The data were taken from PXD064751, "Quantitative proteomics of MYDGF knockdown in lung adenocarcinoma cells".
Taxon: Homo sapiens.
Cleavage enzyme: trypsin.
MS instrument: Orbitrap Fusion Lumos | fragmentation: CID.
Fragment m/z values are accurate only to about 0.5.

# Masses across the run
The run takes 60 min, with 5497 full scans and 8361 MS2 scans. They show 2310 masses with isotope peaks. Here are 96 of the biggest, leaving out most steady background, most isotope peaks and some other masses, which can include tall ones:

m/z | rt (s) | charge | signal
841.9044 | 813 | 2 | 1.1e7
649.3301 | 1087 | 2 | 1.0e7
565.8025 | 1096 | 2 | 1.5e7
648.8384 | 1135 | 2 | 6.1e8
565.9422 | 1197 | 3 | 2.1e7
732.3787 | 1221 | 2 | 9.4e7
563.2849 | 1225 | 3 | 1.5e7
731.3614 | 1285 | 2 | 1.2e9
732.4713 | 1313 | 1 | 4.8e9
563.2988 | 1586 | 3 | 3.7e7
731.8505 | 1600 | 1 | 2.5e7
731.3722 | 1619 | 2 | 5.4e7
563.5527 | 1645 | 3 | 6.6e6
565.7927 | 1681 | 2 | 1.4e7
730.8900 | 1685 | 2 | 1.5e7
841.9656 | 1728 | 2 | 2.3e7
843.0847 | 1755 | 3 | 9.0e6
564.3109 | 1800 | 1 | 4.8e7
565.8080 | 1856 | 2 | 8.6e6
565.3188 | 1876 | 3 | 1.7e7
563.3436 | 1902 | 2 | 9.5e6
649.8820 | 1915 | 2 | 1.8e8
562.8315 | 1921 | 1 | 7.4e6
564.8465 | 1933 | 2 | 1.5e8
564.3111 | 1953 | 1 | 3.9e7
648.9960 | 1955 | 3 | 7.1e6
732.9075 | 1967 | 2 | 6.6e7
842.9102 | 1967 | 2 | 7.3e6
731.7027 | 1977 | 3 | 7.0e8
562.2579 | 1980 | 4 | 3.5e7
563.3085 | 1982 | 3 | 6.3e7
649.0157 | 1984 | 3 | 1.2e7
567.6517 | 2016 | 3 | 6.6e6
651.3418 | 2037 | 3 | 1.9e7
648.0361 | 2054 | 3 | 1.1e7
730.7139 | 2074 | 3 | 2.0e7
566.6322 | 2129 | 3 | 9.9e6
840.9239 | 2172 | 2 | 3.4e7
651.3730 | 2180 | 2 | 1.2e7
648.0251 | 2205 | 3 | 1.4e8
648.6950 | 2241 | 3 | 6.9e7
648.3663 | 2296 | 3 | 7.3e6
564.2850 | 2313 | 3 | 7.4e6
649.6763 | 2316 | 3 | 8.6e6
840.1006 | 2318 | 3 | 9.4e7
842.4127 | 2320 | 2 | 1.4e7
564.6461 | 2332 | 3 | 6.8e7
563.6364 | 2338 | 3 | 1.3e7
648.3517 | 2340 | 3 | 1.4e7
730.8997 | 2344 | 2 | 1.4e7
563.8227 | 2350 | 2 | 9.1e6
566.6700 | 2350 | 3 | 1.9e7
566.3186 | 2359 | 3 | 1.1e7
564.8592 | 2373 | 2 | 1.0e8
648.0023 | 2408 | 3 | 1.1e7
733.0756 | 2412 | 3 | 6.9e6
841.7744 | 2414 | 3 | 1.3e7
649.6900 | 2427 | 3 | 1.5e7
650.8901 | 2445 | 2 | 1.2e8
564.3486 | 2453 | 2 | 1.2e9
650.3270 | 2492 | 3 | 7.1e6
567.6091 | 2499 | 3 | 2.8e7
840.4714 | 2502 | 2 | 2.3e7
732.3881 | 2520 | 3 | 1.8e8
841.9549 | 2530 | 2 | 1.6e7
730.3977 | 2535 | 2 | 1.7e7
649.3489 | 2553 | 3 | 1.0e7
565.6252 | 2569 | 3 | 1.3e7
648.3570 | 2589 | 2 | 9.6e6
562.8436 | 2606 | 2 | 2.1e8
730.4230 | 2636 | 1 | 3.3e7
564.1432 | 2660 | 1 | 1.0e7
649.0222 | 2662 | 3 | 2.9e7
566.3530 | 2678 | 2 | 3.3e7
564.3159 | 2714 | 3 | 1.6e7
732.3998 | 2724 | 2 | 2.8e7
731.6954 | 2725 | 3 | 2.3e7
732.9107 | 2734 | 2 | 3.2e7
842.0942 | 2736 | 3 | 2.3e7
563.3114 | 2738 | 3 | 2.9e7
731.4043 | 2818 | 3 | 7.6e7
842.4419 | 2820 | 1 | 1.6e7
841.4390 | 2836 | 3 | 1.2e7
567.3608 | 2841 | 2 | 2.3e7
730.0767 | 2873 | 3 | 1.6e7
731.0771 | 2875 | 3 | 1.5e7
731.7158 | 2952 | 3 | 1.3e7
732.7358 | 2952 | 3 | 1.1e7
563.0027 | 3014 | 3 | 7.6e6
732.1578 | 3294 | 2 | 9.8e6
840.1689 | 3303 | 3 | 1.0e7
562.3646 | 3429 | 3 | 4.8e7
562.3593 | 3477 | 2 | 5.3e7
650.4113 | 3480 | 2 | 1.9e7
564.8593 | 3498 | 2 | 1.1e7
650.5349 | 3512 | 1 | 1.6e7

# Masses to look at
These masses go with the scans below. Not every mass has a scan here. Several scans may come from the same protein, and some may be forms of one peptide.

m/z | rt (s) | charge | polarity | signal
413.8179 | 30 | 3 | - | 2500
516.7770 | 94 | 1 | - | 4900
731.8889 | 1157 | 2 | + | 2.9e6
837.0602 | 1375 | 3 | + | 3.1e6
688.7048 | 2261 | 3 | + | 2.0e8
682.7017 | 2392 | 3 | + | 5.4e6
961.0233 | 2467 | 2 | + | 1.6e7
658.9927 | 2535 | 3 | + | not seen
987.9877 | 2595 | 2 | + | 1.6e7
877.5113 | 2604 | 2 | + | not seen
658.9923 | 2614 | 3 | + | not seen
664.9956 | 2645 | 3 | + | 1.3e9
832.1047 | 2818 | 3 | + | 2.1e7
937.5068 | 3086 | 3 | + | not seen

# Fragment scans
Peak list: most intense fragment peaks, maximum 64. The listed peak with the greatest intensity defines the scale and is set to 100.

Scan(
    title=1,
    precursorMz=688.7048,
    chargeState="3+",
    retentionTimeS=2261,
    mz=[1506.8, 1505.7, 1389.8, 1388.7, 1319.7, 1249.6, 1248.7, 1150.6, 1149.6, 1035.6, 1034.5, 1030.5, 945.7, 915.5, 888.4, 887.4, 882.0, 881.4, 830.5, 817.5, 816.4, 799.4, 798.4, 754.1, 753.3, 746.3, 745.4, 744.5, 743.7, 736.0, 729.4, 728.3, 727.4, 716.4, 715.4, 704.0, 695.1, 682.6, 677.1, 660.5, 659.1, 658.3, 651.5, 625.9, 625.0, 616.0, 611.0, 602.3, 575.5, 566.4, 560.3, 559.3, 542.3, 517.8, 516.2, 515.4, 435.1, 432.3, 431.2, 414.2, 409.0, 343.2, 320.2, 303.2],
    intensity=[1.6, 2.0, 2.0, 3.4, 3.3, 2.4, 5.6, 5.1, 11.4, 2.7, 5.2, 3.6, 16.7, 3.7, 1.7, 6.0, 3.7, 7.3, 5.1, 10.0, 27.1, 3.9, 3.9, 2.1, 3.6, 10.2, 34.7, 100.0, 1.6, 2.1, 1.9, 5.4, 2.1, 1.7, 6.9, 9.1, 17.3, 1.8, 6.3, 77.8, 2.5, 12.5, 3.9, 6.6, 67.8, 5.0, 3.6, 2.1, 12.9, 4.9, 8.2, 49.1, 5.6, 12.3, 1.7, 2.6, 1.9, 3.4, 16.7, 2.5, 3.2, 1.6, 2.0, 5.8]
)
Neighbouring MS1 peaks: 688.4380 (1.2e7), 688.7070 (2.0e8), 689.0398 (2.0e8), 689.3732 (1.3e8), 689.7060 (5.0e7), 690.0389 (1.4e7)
Fragment assignments: [(303.2, "y2 +QR"), (431.2, "y3 +Q"), (559.3, "y4 +Q"), (658.3, "y5 +V"), (745.4, "y6 +S"), (816.4, "y7 +A"), (915.5, "y8 +V"), (1030.5, "y9 +D"), (343.2, "b1 +(tmt)-I"), (414.2, "b2 +A"), (515.4, "b3 +T"), (602.3, "b4 +S"), (715.4, "b5 +L"), (830.5, "b6 +D"), (887.4, "b7 +G"), (1034.5, "b8 +F"), (517.8, "b8++"), (1149.6, "b9 +D"), (575.5, "b9++"), (1248.7, "b10 +V"), (625.0, "b10++"), (1319.7, "b11 +A"), (660.5, "b11++"), (704.0, "b12++ +S"), (1505.7, "b13 +V"), (753.3, "b13++"), (881.4, "b15++ +QQ"), (945.7, "b16++ +Q"), (542.3, "y4-NH3"), (727.4, "y6-H2O"), (728.3, "y6-NH3"), (798.4, "y7-H2O"), (566.4, "b9-H2O++"), (651.5, "b11-H2O++"), (1388.7, "b12-H2O"), (695.1, "b12-H2O++"), (744.5, "b13-H2O++"), (432.3, "y3 13C"), (560.3, "y4 13C"), (659.1, "y5 13C"), (716.4, "b5 13C"), (729.4, "y6-NH3 13C"), (746.3, "y6 13C"), (888.4, "b7 13C"), (1035.6, "b8 13C"), (1150.6, "b9 13C"), (1249.6, "b10 13C"), (1389.8, "b12-H2O 13C"), (1506.8, "b13 13C")]
Assignment: (tmt)-IATSLDGFDVASVQQQR 0.99
Source protein: Perilipin-3 (PLIN3, O60664)

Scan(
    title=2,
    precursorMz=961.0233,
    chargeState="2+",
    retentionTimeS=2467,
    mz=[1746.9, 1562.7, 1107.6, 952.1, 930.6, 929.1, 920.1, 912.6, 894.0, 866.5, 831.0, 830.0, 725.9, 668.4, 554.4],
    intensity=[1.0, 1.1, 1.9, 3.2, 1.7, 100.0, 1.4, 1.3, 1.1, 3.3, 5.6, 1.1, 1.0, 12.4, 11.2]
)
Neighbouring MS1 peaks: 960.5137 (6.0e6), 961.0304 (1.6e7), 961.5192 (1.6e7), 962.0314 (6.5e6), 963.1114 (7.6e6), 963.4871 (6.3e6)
Fragment assignments: [(554.4, "y7++"), (668.4, "y9++ +LD"), (831.0, "y12++ +PLD"), (866.5, "y13++ +A"), (1562.7, "b11"), (1746.9, "b13 +IA"), (952.1, "p-H2O++")]
Assignment: (ac)-M(ox)APLDLDK(tmt)YVEIAR 0.99
Source protein: Serine/threonine-protein phosphatase 6 catalytic subunit (PPP6C, O00743)

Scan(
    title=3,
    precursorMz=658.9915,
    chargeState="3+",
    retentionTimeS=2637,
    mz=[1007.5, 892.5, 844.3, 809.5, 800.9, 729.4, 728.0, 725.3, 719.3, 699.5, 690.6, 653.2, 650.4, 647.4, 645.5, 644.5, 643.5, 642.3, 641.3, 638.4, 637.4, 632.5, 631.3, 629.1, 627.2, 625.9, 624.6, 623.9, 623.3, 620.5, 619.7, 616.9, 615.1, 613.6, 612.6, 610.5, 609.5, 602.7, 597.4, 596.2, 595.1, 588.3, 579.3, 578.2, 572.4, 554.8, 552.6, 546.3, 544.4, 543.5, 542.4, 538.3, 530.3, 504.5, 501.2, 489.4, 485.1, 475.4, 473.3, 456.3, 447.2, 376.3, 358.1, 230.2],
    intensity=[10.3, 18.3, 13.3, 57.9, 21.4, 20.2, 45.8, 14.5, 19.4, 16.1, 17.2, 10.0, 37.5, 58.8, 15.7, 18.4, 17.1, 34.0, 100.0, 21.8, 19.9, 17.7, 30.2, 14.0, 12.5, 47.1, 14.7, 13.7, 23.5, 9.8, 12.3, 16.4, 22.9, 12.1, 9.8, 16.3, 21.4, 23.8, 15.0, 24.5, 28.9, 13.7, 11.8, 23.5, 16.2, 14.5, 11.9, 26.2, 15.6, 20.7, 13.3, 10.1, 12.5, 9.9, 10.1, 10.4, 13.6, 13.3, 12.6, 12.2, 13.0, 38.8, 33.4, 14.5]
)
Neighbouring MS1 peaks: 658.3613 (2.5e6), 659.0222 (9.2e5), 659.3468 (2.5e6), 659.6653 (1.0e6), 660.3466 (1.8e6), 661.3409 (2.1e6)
Fragment assignments: none
Assignment: no confident match

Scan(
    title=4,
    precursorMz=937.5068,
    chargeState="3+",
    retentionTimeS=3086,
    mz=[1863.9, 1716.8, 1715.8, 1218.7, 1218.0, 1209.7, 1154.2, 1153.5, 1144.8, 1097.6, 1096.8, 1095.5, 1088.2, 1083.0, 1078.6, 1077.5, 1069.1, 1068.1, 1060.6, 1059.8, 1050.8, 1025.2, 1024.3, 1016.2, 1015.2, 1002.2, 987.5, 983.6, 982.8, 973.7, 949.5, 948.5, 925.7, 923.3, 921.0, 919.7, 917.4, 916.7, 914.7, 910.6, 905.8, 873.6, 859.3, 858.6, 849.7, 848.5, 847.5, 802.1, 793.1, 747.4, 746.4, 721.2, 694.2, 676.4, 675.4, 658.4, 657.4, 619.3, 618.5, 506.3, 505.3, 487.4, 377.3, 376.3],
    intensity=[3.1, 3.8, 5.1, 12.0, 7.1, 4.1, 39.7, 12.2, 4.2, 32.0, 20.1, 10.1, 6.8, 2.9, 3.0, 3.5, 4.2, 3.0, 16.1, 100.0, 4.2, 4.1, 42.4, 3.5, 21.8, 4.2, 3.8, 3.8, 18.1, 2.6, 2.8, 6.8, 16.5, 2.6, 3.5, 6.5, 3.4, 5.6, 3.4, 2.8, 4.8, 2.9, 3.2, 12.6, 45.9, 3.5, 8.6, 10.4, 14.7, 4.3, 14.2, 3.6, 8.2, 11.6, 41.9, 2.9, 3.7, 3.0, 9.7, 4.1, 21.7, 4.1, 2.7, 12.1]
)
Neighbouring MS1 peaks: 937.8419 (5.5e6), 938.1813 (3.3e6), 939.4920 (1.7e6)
Fragment assignments: [(376.3, "y1 +K(tmt)"), (505.3, "y2 +E"), (618.5, "y3 +L"), (675.4, "y4 +G"), (746.4, "y5 +A"), (847.5, "y6 +T"), (948.5, "y7 +T"), (1095.5, "y8 +F"), (802.1, "b11++"), (1715.8, "b12 +L"), (858.6, "b12++"), (982.8, "b14++ +FT"), (1096.8, "b17++ +TAG"), (1153.5, "b18++ +L"), (1218.0, "b19++ +E"), (487.4, "y2-H2O"), (657.4, "y4-H2O"), (793.1, "b11-H2O++"), (849.7, "b12-H2O++"), (1024.3, "b15-H2O++"), (1059.8, "b16-H2O++"), (1088.2, "b17-H2O++"), (987.5, "a6"), (377.3, "y1 13C"), (506.3, "y2 13C"), (619.3, "y3 13C"), (676.4, "y4 13C"), (747.4, "y5 13C"), (848.5, "y6 13C"), (949.5, "y7 13C"), (1716.8, "b12 13C")]
Assignment: (tmt)-VYFFTQEELDTLFTTAGLEK(tmt) 0.99
Source protein: tRNA N(3)-cytidine methyltransferase METTL2B (METTL2B, Q6P1Q9) (or a close relative)

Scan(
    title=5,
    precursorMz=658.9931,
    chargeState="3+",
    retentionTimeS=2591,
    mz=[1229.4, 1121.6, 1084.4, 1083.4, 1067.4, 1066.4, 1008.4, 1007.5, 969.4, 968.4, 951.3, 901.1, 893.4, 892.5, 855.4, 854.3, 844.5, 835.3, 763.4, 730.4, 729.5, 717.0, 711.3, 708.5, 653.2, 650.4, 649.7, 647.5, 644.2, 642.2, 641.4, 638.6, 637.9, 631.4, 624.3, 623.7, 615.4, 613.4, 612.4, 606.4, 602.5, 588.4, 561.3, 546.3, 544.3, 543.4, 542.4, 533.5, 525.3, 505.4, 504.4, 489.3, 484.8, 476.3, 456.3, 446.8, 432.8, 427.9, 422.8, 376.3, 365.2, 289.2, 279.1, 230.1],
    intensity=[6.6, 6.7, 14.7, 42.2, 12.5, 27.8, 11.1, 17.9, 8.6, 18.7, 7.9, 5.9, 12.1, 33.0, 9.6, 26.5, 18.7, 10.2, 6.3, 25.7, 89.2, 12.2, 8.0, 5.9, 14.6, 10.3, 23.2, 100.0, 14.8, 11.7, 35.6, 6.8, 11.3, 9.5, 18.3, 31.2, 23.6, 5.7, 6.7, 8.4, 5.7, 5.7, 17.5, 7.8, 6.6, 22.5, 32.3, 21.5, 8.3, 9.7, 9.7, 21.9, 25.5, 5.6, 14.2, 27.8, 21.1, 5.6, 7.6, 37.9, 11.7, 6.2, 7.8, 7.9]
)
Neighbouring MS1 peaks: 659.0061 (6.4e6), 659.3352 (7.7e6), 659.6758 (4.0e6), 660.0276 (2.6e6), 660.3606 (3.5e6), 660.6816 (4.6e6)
Fragment assignments: [(289.2, "y2 +NR"), (376.3, "y3 +S"), (854.3, "y7"), (427.9, "y7++"), (968.4, "y8 +N"), (484.8, "y8++"), (1083.4, "y9 +D"), (542.4, "y9++"), (623.7, "y10++ +Y"), (717.0, "y11++ +W"), (456.3, "b2 +(tmt)-LI"), (729.5, "b4 +SW"), (892.5, "b5 +Y"), (1007.5, "b6 +D"), (504.4, "b6++"), (1121.6, "b7 +N"), (561.3, "b7++"), (901.1, "b13++"), (951.3, "y8-NH3"), (1066.4, "y9-NH3"), (1229.4, "y10-NH3"), (525.3, "b3-H2O"), (711.3, "b4-H2O"), (653.2, "p-H2O+++"), (730.4, "b4 13C"), (855.4, "y7 13C"), (893.4, "b5 13C"), (969.4, "y8 13C"), (1008.4, "b6 13C"), (1067.4, "y9-NH3 13C"), (1084.4, "y9 13C")]
Assignment: (tmt)-LISWYDNE(-h2o)FGYSNR 0.50; or (tmt)-LISWYDNEFGYS(-h2o)NR 0.30
Source protein: Glyceraldehyde-3-phosphate dehydrogenase (GAPDH, P04406), if the peptide is right

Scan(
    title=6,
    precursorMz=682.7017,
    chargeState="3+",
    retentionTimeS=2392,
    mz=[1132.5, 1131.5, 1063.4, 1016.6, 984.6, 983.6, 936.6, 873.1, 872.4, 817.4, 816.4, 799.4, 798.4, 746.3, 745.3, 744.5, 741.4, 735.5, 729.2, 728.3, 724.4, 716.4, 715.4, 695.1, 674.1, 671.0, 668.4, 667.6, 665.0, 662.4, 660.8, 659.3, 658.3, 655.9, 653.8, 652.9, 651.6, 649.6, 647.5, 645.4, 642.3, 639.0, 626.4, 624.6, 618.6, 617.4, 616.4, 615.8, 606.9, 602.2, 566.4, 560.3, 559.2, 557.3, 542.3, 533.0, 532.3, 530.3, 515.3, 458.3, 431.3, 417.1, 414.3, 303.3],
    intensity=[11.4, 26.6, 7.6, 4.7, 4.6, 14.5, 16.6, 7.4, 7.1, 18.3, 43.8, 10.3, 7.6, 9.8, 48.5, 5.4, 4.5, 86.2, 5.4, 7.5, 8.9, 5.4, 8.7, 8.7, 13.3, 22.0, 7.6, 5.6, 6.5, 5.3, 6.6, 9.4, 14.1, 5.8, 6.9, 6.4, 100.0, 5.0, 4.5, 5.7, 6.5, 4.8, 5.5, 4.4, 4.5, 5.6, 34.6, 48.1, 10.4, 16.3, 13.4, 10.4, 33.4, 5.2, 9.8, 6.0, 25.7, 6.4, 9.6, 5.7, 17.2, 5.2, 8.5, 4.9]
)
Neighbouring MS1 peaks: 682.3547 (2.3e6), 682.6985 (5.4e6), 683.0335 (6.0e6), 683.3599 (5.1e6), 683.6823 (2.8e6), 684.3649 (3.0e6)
Compared with scan 1, this peptide measures about 18.01 Da lighter. The peaks in common include scan 1's b2, b3, b5, y3, y4, y5, y6 and y7. Shifted by that mass, divided by the ion's charge: scan 1's b8 to 1016.6, b9 to 1131.5, b9++ to 566.4, b10++ to 615.8, b11++ to 651.6.
Fragment assignments: [(431.3, "y3 +QQR"), (559.2, "y4 +Q"), (658.3, "y5 +V"), (745.3, "y6 +S"), (816.4, "y7 +A"), (458.3, "y8++ +V"), (414.3, "b2 +(tmt)-IA"), (515.3, "b3 +T"), (715.4, "b5 +SL"), (1016.6, "b8 +D(-h2o)GF"), (1131.5, "b9 +D"), (566.4, "b9++"), (615.8, "b10++ +V"), (651.6, "b11++ +A"), (695.1, "b12++ +S"), (744.5, "b13++ +V"), (872.4, "b15++ +QQ"), (936.6, "b16++ +Q"), (542.3, "y4-NH3"), (728.3, "y6-NH3"), (798.4, "y7-H2O"), (557.3, "b9-H2O++"), (606.9, "b10-H2O++"), (642.3, "b11-H2O++"), (735.5, "b13-H2O++"), (799.4, "y7-NH3 or b14-H2O++"), (560.3, "y4 13C"), (746.3, "y6 13C"), (817.4, "y7 13C"), (1132.5, "b9 13C")]
Assignment: (tmt)-IATSLD(-h2o)GFDVASVQQQR 0.65; or (tmt)-IATSLDGFD(-h2o)VASVQQQR 0.15
Source protein: Perilipin-3 (PLIN3, O60664)

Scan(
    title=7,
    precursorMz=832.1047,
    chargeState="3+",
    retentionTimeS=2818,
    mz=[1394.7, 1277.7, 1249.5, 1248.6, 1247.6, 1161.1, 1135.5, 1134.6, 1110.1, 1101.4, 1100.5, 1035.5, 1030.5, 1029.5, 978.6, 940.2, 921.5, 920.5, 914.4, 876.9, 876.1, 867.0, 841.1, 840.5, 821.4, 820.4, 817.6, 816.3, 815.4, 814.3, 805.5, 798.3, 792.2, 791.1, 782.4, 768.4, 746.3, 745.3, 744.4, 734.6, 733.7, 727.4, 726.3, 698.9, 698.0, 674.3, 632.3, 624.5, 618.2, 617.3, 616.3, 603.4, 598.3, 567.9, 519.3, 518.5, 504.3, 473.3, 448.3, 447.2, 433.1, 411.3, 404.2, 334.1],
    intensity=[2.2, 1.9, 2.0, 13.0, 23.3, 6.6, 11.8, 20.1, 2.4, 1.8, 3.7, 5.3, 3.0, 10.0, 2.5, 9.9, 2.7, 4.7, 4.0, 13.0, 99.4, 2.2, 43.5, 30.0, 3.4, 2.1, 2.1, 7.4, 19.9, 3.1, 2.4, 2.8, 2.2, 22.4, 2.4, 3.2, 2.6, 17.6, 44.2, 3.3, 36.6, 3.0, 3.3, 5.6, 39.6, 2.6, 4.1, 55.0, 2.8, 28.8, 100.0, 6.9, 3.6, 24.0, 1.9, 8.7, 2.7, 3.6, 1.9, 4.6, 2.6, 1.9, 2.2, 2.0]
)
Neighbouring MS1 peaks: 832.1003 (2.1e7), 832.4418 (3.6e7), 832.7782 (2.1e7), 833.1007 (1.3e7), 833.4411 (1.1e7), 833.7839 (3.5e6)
Fragment assignments: [(404.2, "y3 +QTR"), (616.3, "y5 +PD"), (744.4, "y6 +Q"), (815.4, "y7 +A"), (914.4, "y8 +V"), (1029.5, "y9 +D"), (1100.5, "y10 +A"), (624.5, "y11++ +F"), (603.4, "b3 +(tmt)-M(ox)LI"), (674.3, "b4 +A"), (821.4, "b5 +M(ox)"), (920.5, "b6 +V"), (1035.5, "b7 +D"), (518.5, "b7++"), (1134.6, "b8 +V"), (567.9, "b8++"), (1394.7, "b10 +IF"), (698.0, "b10++"), (733.7, "b11++ +A"), (791.1, "b12++ +D"), (840.5, "b13++ +V"), (876.1, "b14++ +A"), (940.2, "b15++ +Q"), (1110.1, "b18++ +PDQ"), (598.3, "y5-H2O"), (726.3, "y6-H2O"), (867.0, "b14-H2O++"), (1247.6, "y11 or b9"), (617.3, "y5 13C"), (745.3, "y6 13C"), (816.3, "y7 13C"), (921.5, "b6 13C"), (1030.5, "y9 13C"), (1101.4, "y10 13C"), (1135.5, "b8 13C")]
Assignment: (tmt)-M(ox)LIAM(ox)VDVIFADVAQPDQTR 0.99
Source protein: rRNA 2'-O-methyltransferase fibrillarin (FBL, P22087)

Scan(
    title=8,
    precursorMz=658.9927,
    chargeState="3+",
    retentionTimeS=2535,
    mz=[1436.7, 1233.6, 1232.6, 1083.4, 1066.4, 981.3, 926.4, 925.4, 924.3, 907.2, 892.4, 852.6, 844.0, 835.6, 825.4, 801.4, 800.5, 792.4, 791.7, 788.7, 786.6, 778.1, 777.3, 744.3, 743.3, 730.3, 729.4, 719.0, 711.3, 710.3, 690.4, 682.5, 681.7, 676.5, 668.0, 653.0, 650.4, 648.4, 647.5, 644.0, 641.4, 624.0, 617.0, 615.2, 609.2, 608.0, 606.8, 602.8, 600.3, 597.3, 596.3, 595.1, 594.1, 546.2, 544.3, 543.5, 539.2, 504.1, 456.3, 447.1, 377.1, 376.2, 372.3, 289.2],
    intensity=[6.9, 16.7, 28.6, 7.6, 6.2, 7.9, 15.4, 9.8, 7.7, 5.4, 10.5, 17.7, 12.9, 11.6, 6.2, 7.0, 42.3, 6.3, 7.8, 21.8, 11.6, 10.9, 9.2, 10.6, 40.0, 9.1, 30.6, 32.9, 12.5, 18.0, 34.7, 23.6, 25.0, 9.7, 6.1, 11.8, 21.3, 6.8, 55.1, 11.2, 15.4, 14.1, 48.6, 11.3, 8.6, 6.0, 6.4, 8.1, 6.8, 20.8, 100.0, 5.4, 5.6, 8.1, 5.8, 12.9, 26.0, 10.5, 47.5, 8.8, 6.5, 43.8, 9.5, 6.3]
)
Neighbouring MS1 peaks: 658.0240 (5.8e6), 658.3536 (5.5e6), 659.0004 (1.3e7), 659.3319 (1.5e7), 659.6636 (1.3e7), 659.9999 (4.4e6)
Fragment assignments: [(289.2, "y2 +NR"), (376.2, "y3 +S"), (539.2, "y4 +Y"), (596.3, "y5 +G"), (743.3, "y6 +F"), (372.3, "y6++"), (1083.4, "y9 +DNE(-h2o)"), (624.0, "y10++ +Y"), (456.3, "b2 +(tmt)-LI"), (543.5, "b3 +S"), (729.4, "b4 +W"), (892.4, "b5 +Y"), (1232.6, "b8 +DNE(-h2o)"), (617.0, "b8++"), (690.4, "b9++ +F"), (1436.7, "b10 +G"), (719.0, "b10++"), (800.5, "b11++ +Y"), (844.0, "b12++ +S"), (1066.4, "y9-NH3"), (653.0, "p-H2O+++"), (377.1, "y3 13C"), (544.3, "b3 13C"), (597.3, "y5 13C"), (730.3, "b4 13C"), (744.3, "y6 13C"), (1233.6, "b8 13C")]
Assignment: (tmt)-LISWYDNE(-h2o)FGYSNR 0.50; or (tmt)-LISWYD(-h2o)NEFGYSNR 0.40
Source protein: Glyceraldehyde-3-phosphate dehydrogenase (GAPDH, P04406)

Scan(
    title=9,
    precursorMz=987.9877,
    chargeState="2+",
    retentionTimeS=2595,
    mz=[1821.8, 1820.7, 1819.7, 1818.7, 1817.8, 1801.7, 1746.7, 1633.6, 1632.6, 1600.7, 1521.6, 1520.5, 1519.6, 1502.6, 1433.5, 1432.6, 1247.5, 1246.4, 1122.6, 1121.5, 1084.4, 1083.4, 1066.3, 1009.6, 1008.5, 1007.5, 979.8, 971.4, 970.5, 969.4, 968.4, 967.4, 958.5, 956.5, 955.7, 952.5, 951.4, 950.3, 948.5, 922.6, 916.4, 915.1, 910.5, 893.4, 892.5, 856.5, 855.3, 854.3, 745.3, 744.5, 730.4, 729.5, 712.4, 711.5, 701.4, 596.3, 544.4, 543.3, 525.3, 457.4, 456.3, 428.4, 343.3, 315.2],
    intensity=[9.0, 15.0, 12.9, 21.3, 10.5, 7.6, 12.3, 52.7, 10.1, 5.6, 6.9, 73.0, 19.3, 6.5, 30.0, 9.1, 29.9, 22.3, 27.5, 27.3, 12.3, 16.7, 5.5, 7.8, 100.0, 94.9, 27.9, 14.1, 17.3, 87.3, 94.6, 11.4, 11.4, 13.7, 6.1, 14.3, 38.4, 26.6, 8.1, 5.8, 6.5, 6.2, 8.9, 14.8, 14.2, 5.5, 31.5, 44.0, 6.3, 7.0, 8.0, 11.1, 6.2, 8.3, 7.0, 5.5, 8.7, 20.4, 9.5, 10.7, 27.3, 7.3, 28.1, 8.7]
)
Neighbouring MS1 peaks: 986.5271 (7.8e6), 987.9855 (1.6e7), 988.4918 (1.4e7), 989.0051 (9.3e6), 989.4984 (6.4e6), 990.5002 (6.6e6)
Fragment assignments: [(596.3, "y5"), (854.3, "y7 +E(-h2o)F"), (968.4, "y8 +N"), (1083.4, "y9 +D"), (1246.4, "y10 +Y"), (1432.6, "y11 +W"), (1519.6, "y12 +S"), (1632.6, "y13 +I"), (343.3, "b1 +(tmt)-L"), (456.3, "b2 +I"), (543.3, "b3 +S"), (729.5, "b4 +W"), (892.5, "b5 +Y"), (1007.5, "b6 +D"), (1121.5, "b7 +N"), (950.3, "y8-H2O"), (951.4, "y8-NH3"), (1066.3, "y9-NH3"), (1502.6, "y12-NH3"), (525.3, "b3-H2O"), (711.5, "b4-H2O"), (315.2, "a1"), (428.4, "a2"), (701.4, "a4"), (457.4, "b2 13C"), (544.4, "b3 13C"), (952.5, "y8-NH3 13C"), (1084.4, "y9 13C")]
Assignment: (tmt)-LISWYDNE(-h2o)FGYSNR 0.65; or (tmt)-LISWYDNEFGYS(-h2o)NR 0.20
Source protein: Glyceraldehyde-3-phosphate dehydrogenase (GAPDH, P04406)

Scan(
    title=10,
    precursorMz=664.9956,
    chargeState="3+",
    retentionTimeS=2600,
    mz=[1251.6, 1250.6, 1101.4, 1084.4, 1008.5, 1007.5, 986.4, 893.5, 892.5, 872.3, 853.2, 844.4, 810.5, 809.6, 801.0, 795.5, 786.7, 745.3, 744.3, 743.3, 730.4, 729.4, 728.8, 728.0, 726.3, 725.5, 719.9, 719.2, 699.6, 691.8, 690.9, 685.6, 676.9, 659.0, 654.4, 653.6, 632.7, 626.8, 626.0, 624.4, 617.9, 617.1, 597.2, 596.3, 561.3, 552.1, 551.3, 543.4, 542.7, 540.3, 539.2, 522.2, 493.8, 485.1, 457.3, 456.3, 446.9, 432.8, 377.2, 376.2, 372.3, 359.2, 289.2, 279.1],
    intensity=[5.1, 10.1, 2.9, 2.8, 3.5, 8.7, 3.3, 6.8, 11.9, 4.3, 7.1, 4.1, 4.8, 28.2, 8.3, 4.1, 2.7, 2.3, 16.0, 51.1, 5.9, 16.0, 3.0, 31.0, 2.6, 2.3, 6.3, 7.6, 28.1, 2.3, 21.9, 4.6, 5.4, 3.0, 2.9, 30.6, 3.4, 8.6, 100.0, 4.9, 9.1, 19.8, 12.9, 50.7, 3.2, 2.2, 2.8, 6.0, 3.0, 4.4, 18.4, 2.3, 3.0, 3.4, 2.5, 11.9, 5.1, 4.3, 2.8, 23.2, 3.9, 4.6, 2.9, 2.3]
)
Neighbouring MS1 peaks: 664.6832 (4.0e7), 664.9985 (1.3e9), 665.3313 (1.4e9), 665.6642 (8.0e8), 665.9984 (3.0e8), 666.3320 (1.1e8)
Fragment assignments: [(289.2, "y2 +NR"), (376.2, "y3 +S"), (539.2, "y4 +Y"), (596.3, "y5 +G"), (743.3, "y6 +F"), (372.3, "y6++"), (872.3, "y7 +E"), (986.4, "y8 +N"), (493.8, "y8++"), (1101.4, "y9 +D"), (551.3, "y9++"), (632.7, "y10++ +Y"), (456.3, "b2 +(tmt)-LI"), (543.4, "b3 +S"), (729.4, "b4 +W"), (892.5, "b5 +Y"), (1007.5, "b6 +D"), (561.3, "b7++ +N"), (1250.6, "b8 +E"), (626.0, "b8++"), (699.6, "b9++ +F"), (728.0, "b10++ +G"), (809.6, "b11++ +Y"), (359.2, "y3-NH3"), (522.2, "y4-NH3"), (1084.4, "y9-NH3"), (377.2, "y3 13C"), (457.3, "b2 13C"), (540.3, "y4 13C"), (597.2, "y5 13C"), (730.4, "b4 13C"), (744.3, "y6 13C"), (893.5, "b5 13C"), (1008.5, "b6 13C"), (1251.6, "b8 13C")]
Assignment: (tmt)-LISWYDNEFGYSNR 0.99
Source protein: Glyceraldehyde-3-phosphate dehydrogenase (GAPDH, P04406)

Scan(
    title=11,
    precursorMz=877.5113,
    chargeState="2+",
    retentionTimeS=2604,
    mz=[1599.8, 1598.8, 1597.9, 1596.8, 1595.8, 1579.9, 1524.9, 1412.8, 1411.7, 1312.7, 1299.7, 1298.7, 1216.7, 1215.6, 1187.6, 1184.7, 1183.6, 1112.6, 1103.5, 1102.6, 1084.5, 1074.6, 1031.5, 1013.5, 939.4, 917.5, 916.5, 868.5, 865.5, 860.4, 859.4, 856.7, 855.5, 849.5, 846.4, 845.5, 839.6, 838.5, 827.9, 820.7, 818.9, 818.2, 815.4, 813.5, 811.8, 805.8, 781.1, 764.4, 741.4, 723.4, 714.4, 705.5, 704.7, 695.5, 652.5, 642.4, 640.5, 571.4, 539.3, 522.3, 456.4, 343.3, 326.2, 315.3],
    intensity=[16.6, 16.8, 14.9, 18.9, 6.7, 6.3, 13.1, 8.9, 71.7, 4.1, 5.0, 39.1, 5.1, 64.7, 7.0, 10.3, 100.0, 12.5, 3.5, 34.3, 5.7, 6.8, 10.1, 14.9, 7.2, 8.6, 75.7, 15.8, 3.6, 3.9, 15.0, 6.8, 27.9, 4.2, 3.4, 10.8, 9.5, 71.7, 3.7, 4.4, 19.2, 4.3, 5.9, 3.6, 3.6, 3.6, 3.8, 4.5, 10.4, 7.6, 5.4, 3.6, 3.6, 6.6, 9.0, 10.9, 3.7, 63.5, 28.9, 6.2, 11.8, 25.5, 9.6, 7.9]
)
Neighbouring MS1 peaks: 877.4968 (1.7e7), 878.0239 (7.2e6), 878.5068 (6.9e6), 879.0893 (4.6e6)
Fragment assignments: [(539.3, "y5"), (652.5, "y6 +I"), (815.4, "y7 +Y"), (916.5, "y8 +T"), (1013.5, "y9 +D(-h2o)"), (1112.6, "y10 +V"), (1183.6, "y11 +A"), (1298.7, "y12 +D"), (1411.7, "y13 +L"), (456.4, "b2 +(tmt)-LL"), (571.4, "b3 +D"), (642.4, "b4 +A"), (741.4, "b5 +V"), (838.5, "b6 +D(-h2o)"), (939.4, "b7 +T"), (1102.6, "b8 +Y"), (1215.6, "b9 +I"), (1312.7, "b10 +P"), (1579.9, "b13 +VPA"), (326.2, "y3-NH3"), (522.3, "y5-NH3"), (723.4, "b5-H2O"), (1084.5, "b8-H2O"), (315.3, "a1"), (1074.6, "a8"), (1187.6, "a9"), (343.3, "b1 or y3"), (868.5, "p-H2O++"), (839.6, "b6 13C"), (917.5, "y8 13C"), (1103.5, "b8 13C"), (1184.7, "y11 13C"), (1216.7, "b9 13C"), (1299.7, "y12 13C"), (1412.8, "y13 13C")]
Assignment: (tmt)-LLDAVD(-h2o)TYIPVPAR 0.85
Source protein: Elongation factor Tu, mitochondrial (TUFM, P49411)

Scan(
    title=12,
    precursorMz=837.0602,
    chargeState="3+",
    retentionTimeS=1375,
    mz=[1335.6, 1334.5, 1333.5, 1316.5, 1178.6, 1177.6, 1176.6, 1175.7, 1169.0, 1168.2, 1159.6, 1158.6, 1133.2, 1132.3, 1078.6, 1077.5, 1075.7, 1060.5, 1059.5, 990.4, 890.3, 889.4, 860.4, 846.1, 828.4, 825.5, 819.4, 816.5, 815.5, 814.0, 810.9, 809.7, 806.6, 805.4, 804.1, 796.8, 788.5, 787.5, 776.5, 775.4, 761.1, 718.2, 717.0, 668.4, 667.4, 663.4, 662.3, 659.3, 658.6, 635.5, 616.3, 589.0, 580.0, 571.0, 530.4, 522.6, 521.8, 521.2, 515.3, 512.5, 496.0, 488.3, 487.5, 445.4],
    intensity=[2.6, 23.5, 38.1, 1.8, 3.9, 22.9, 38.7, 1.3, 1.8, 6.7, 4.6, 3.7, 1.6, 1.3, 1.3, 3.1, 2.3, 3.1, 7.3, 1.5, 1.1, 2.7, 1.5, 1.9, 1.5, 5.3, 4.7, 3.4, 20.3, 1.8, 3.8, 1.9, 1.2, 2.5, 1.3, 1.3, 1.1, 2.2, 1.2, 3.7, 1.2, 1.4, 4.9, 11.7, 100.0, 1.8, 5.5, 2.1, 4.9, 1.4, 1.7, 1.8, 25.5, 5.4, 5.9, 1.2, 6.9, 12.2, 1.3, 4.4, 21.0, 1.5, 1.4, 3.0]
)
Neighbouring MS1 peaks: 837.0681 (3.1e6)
Fragment assignments: [(1333.5, "y11"), (667.4, "y11++"), (717.0, "y12++ +V"), (810.9, "y14++ +TS"), (662.3, "b4"), (775.4, "b5 +L"), (889.4, "b6 +N"), (496.0, "b7++ +T"), (1077.5, "b8 +S"), (1176.6, "b9 +V"), (825.5, "b13++"), (1075.7, "b17++"), (1168.2, "b19++ +NA"), (1059.5, "b8-H2O"), (1158.6, "b9-H2O"), (580.0, "b9-H2O++"), (663.4, "b4 13C"), (776.5, "b5 13C"), (890.3, "b6 13C"), (1078.6, "b8 13C"), (1177.6, "b9 13C"), (1334.5, "y11 13C")]
Assignment: (tmt)-DIGM(ox)LNTSVPNDM(ox)DEQQNAR 0.99
Source protein: F-box only protein 30 (FBXO30, Q8TB52)

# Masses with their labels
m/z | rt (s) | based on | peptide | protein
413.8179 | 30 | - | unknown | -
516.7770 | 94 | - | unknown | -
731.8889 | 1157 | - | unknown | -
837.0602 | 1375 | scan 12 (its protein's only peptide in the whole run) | (tmt)-DIGM(ox)LNTSVPNDM(ox)DEQQNAR | FBXO30 (rests on one peptide)
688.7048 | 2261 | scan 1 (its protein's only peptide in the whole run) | (tmt)-IATSLDGFDVASVQQQR | PLIN3 (rests on one peptide)
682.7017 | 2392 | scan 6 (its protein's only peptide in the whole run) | (tmt)-IATSLD(-h2o)GFDVASVQQQR (site uncertain) | PLIN3 (rests on one peptide)
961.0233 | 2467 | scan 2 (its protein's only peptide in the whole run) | (ac)-M(ox)APLDLDK(tmt)YVEIAR | PPP6C (rests on one peptide)
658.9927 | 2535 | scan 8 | (tmt)-LISWYDNE(-h2o)FGYSNR (site uncertain) | GAPDH
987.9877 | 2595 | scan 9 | (tmt)-LISWYDNE(-h2o)FGYSNR (site uncertain) | GAPDH
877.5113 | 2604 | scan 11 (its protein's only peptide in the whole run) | (tmt)-LLDAVD(-h2o)TYIPVPAR | TUFM (rests on one peptide)
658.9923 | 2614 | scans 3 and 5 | (tmt)-LISWYDNE(-h2o)FGYSNR (uncertain) | GAPDH, if the peptide is right
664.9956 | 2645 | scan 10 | (tmt)-LISWYDNEFGYSNR | GAPDH
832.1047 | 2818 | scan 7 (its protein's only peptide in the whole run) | (tmt)-M(ox)LIAM(ox)VDVIFADVAQPDQTR | FBL (rests on one peptide)
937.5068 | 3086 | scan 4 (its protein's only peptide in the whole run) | (tmt)-VYFFTQEELDTLFTTAGLEK(tmt) | METTL2B (or a close relative) (rests on one peptide)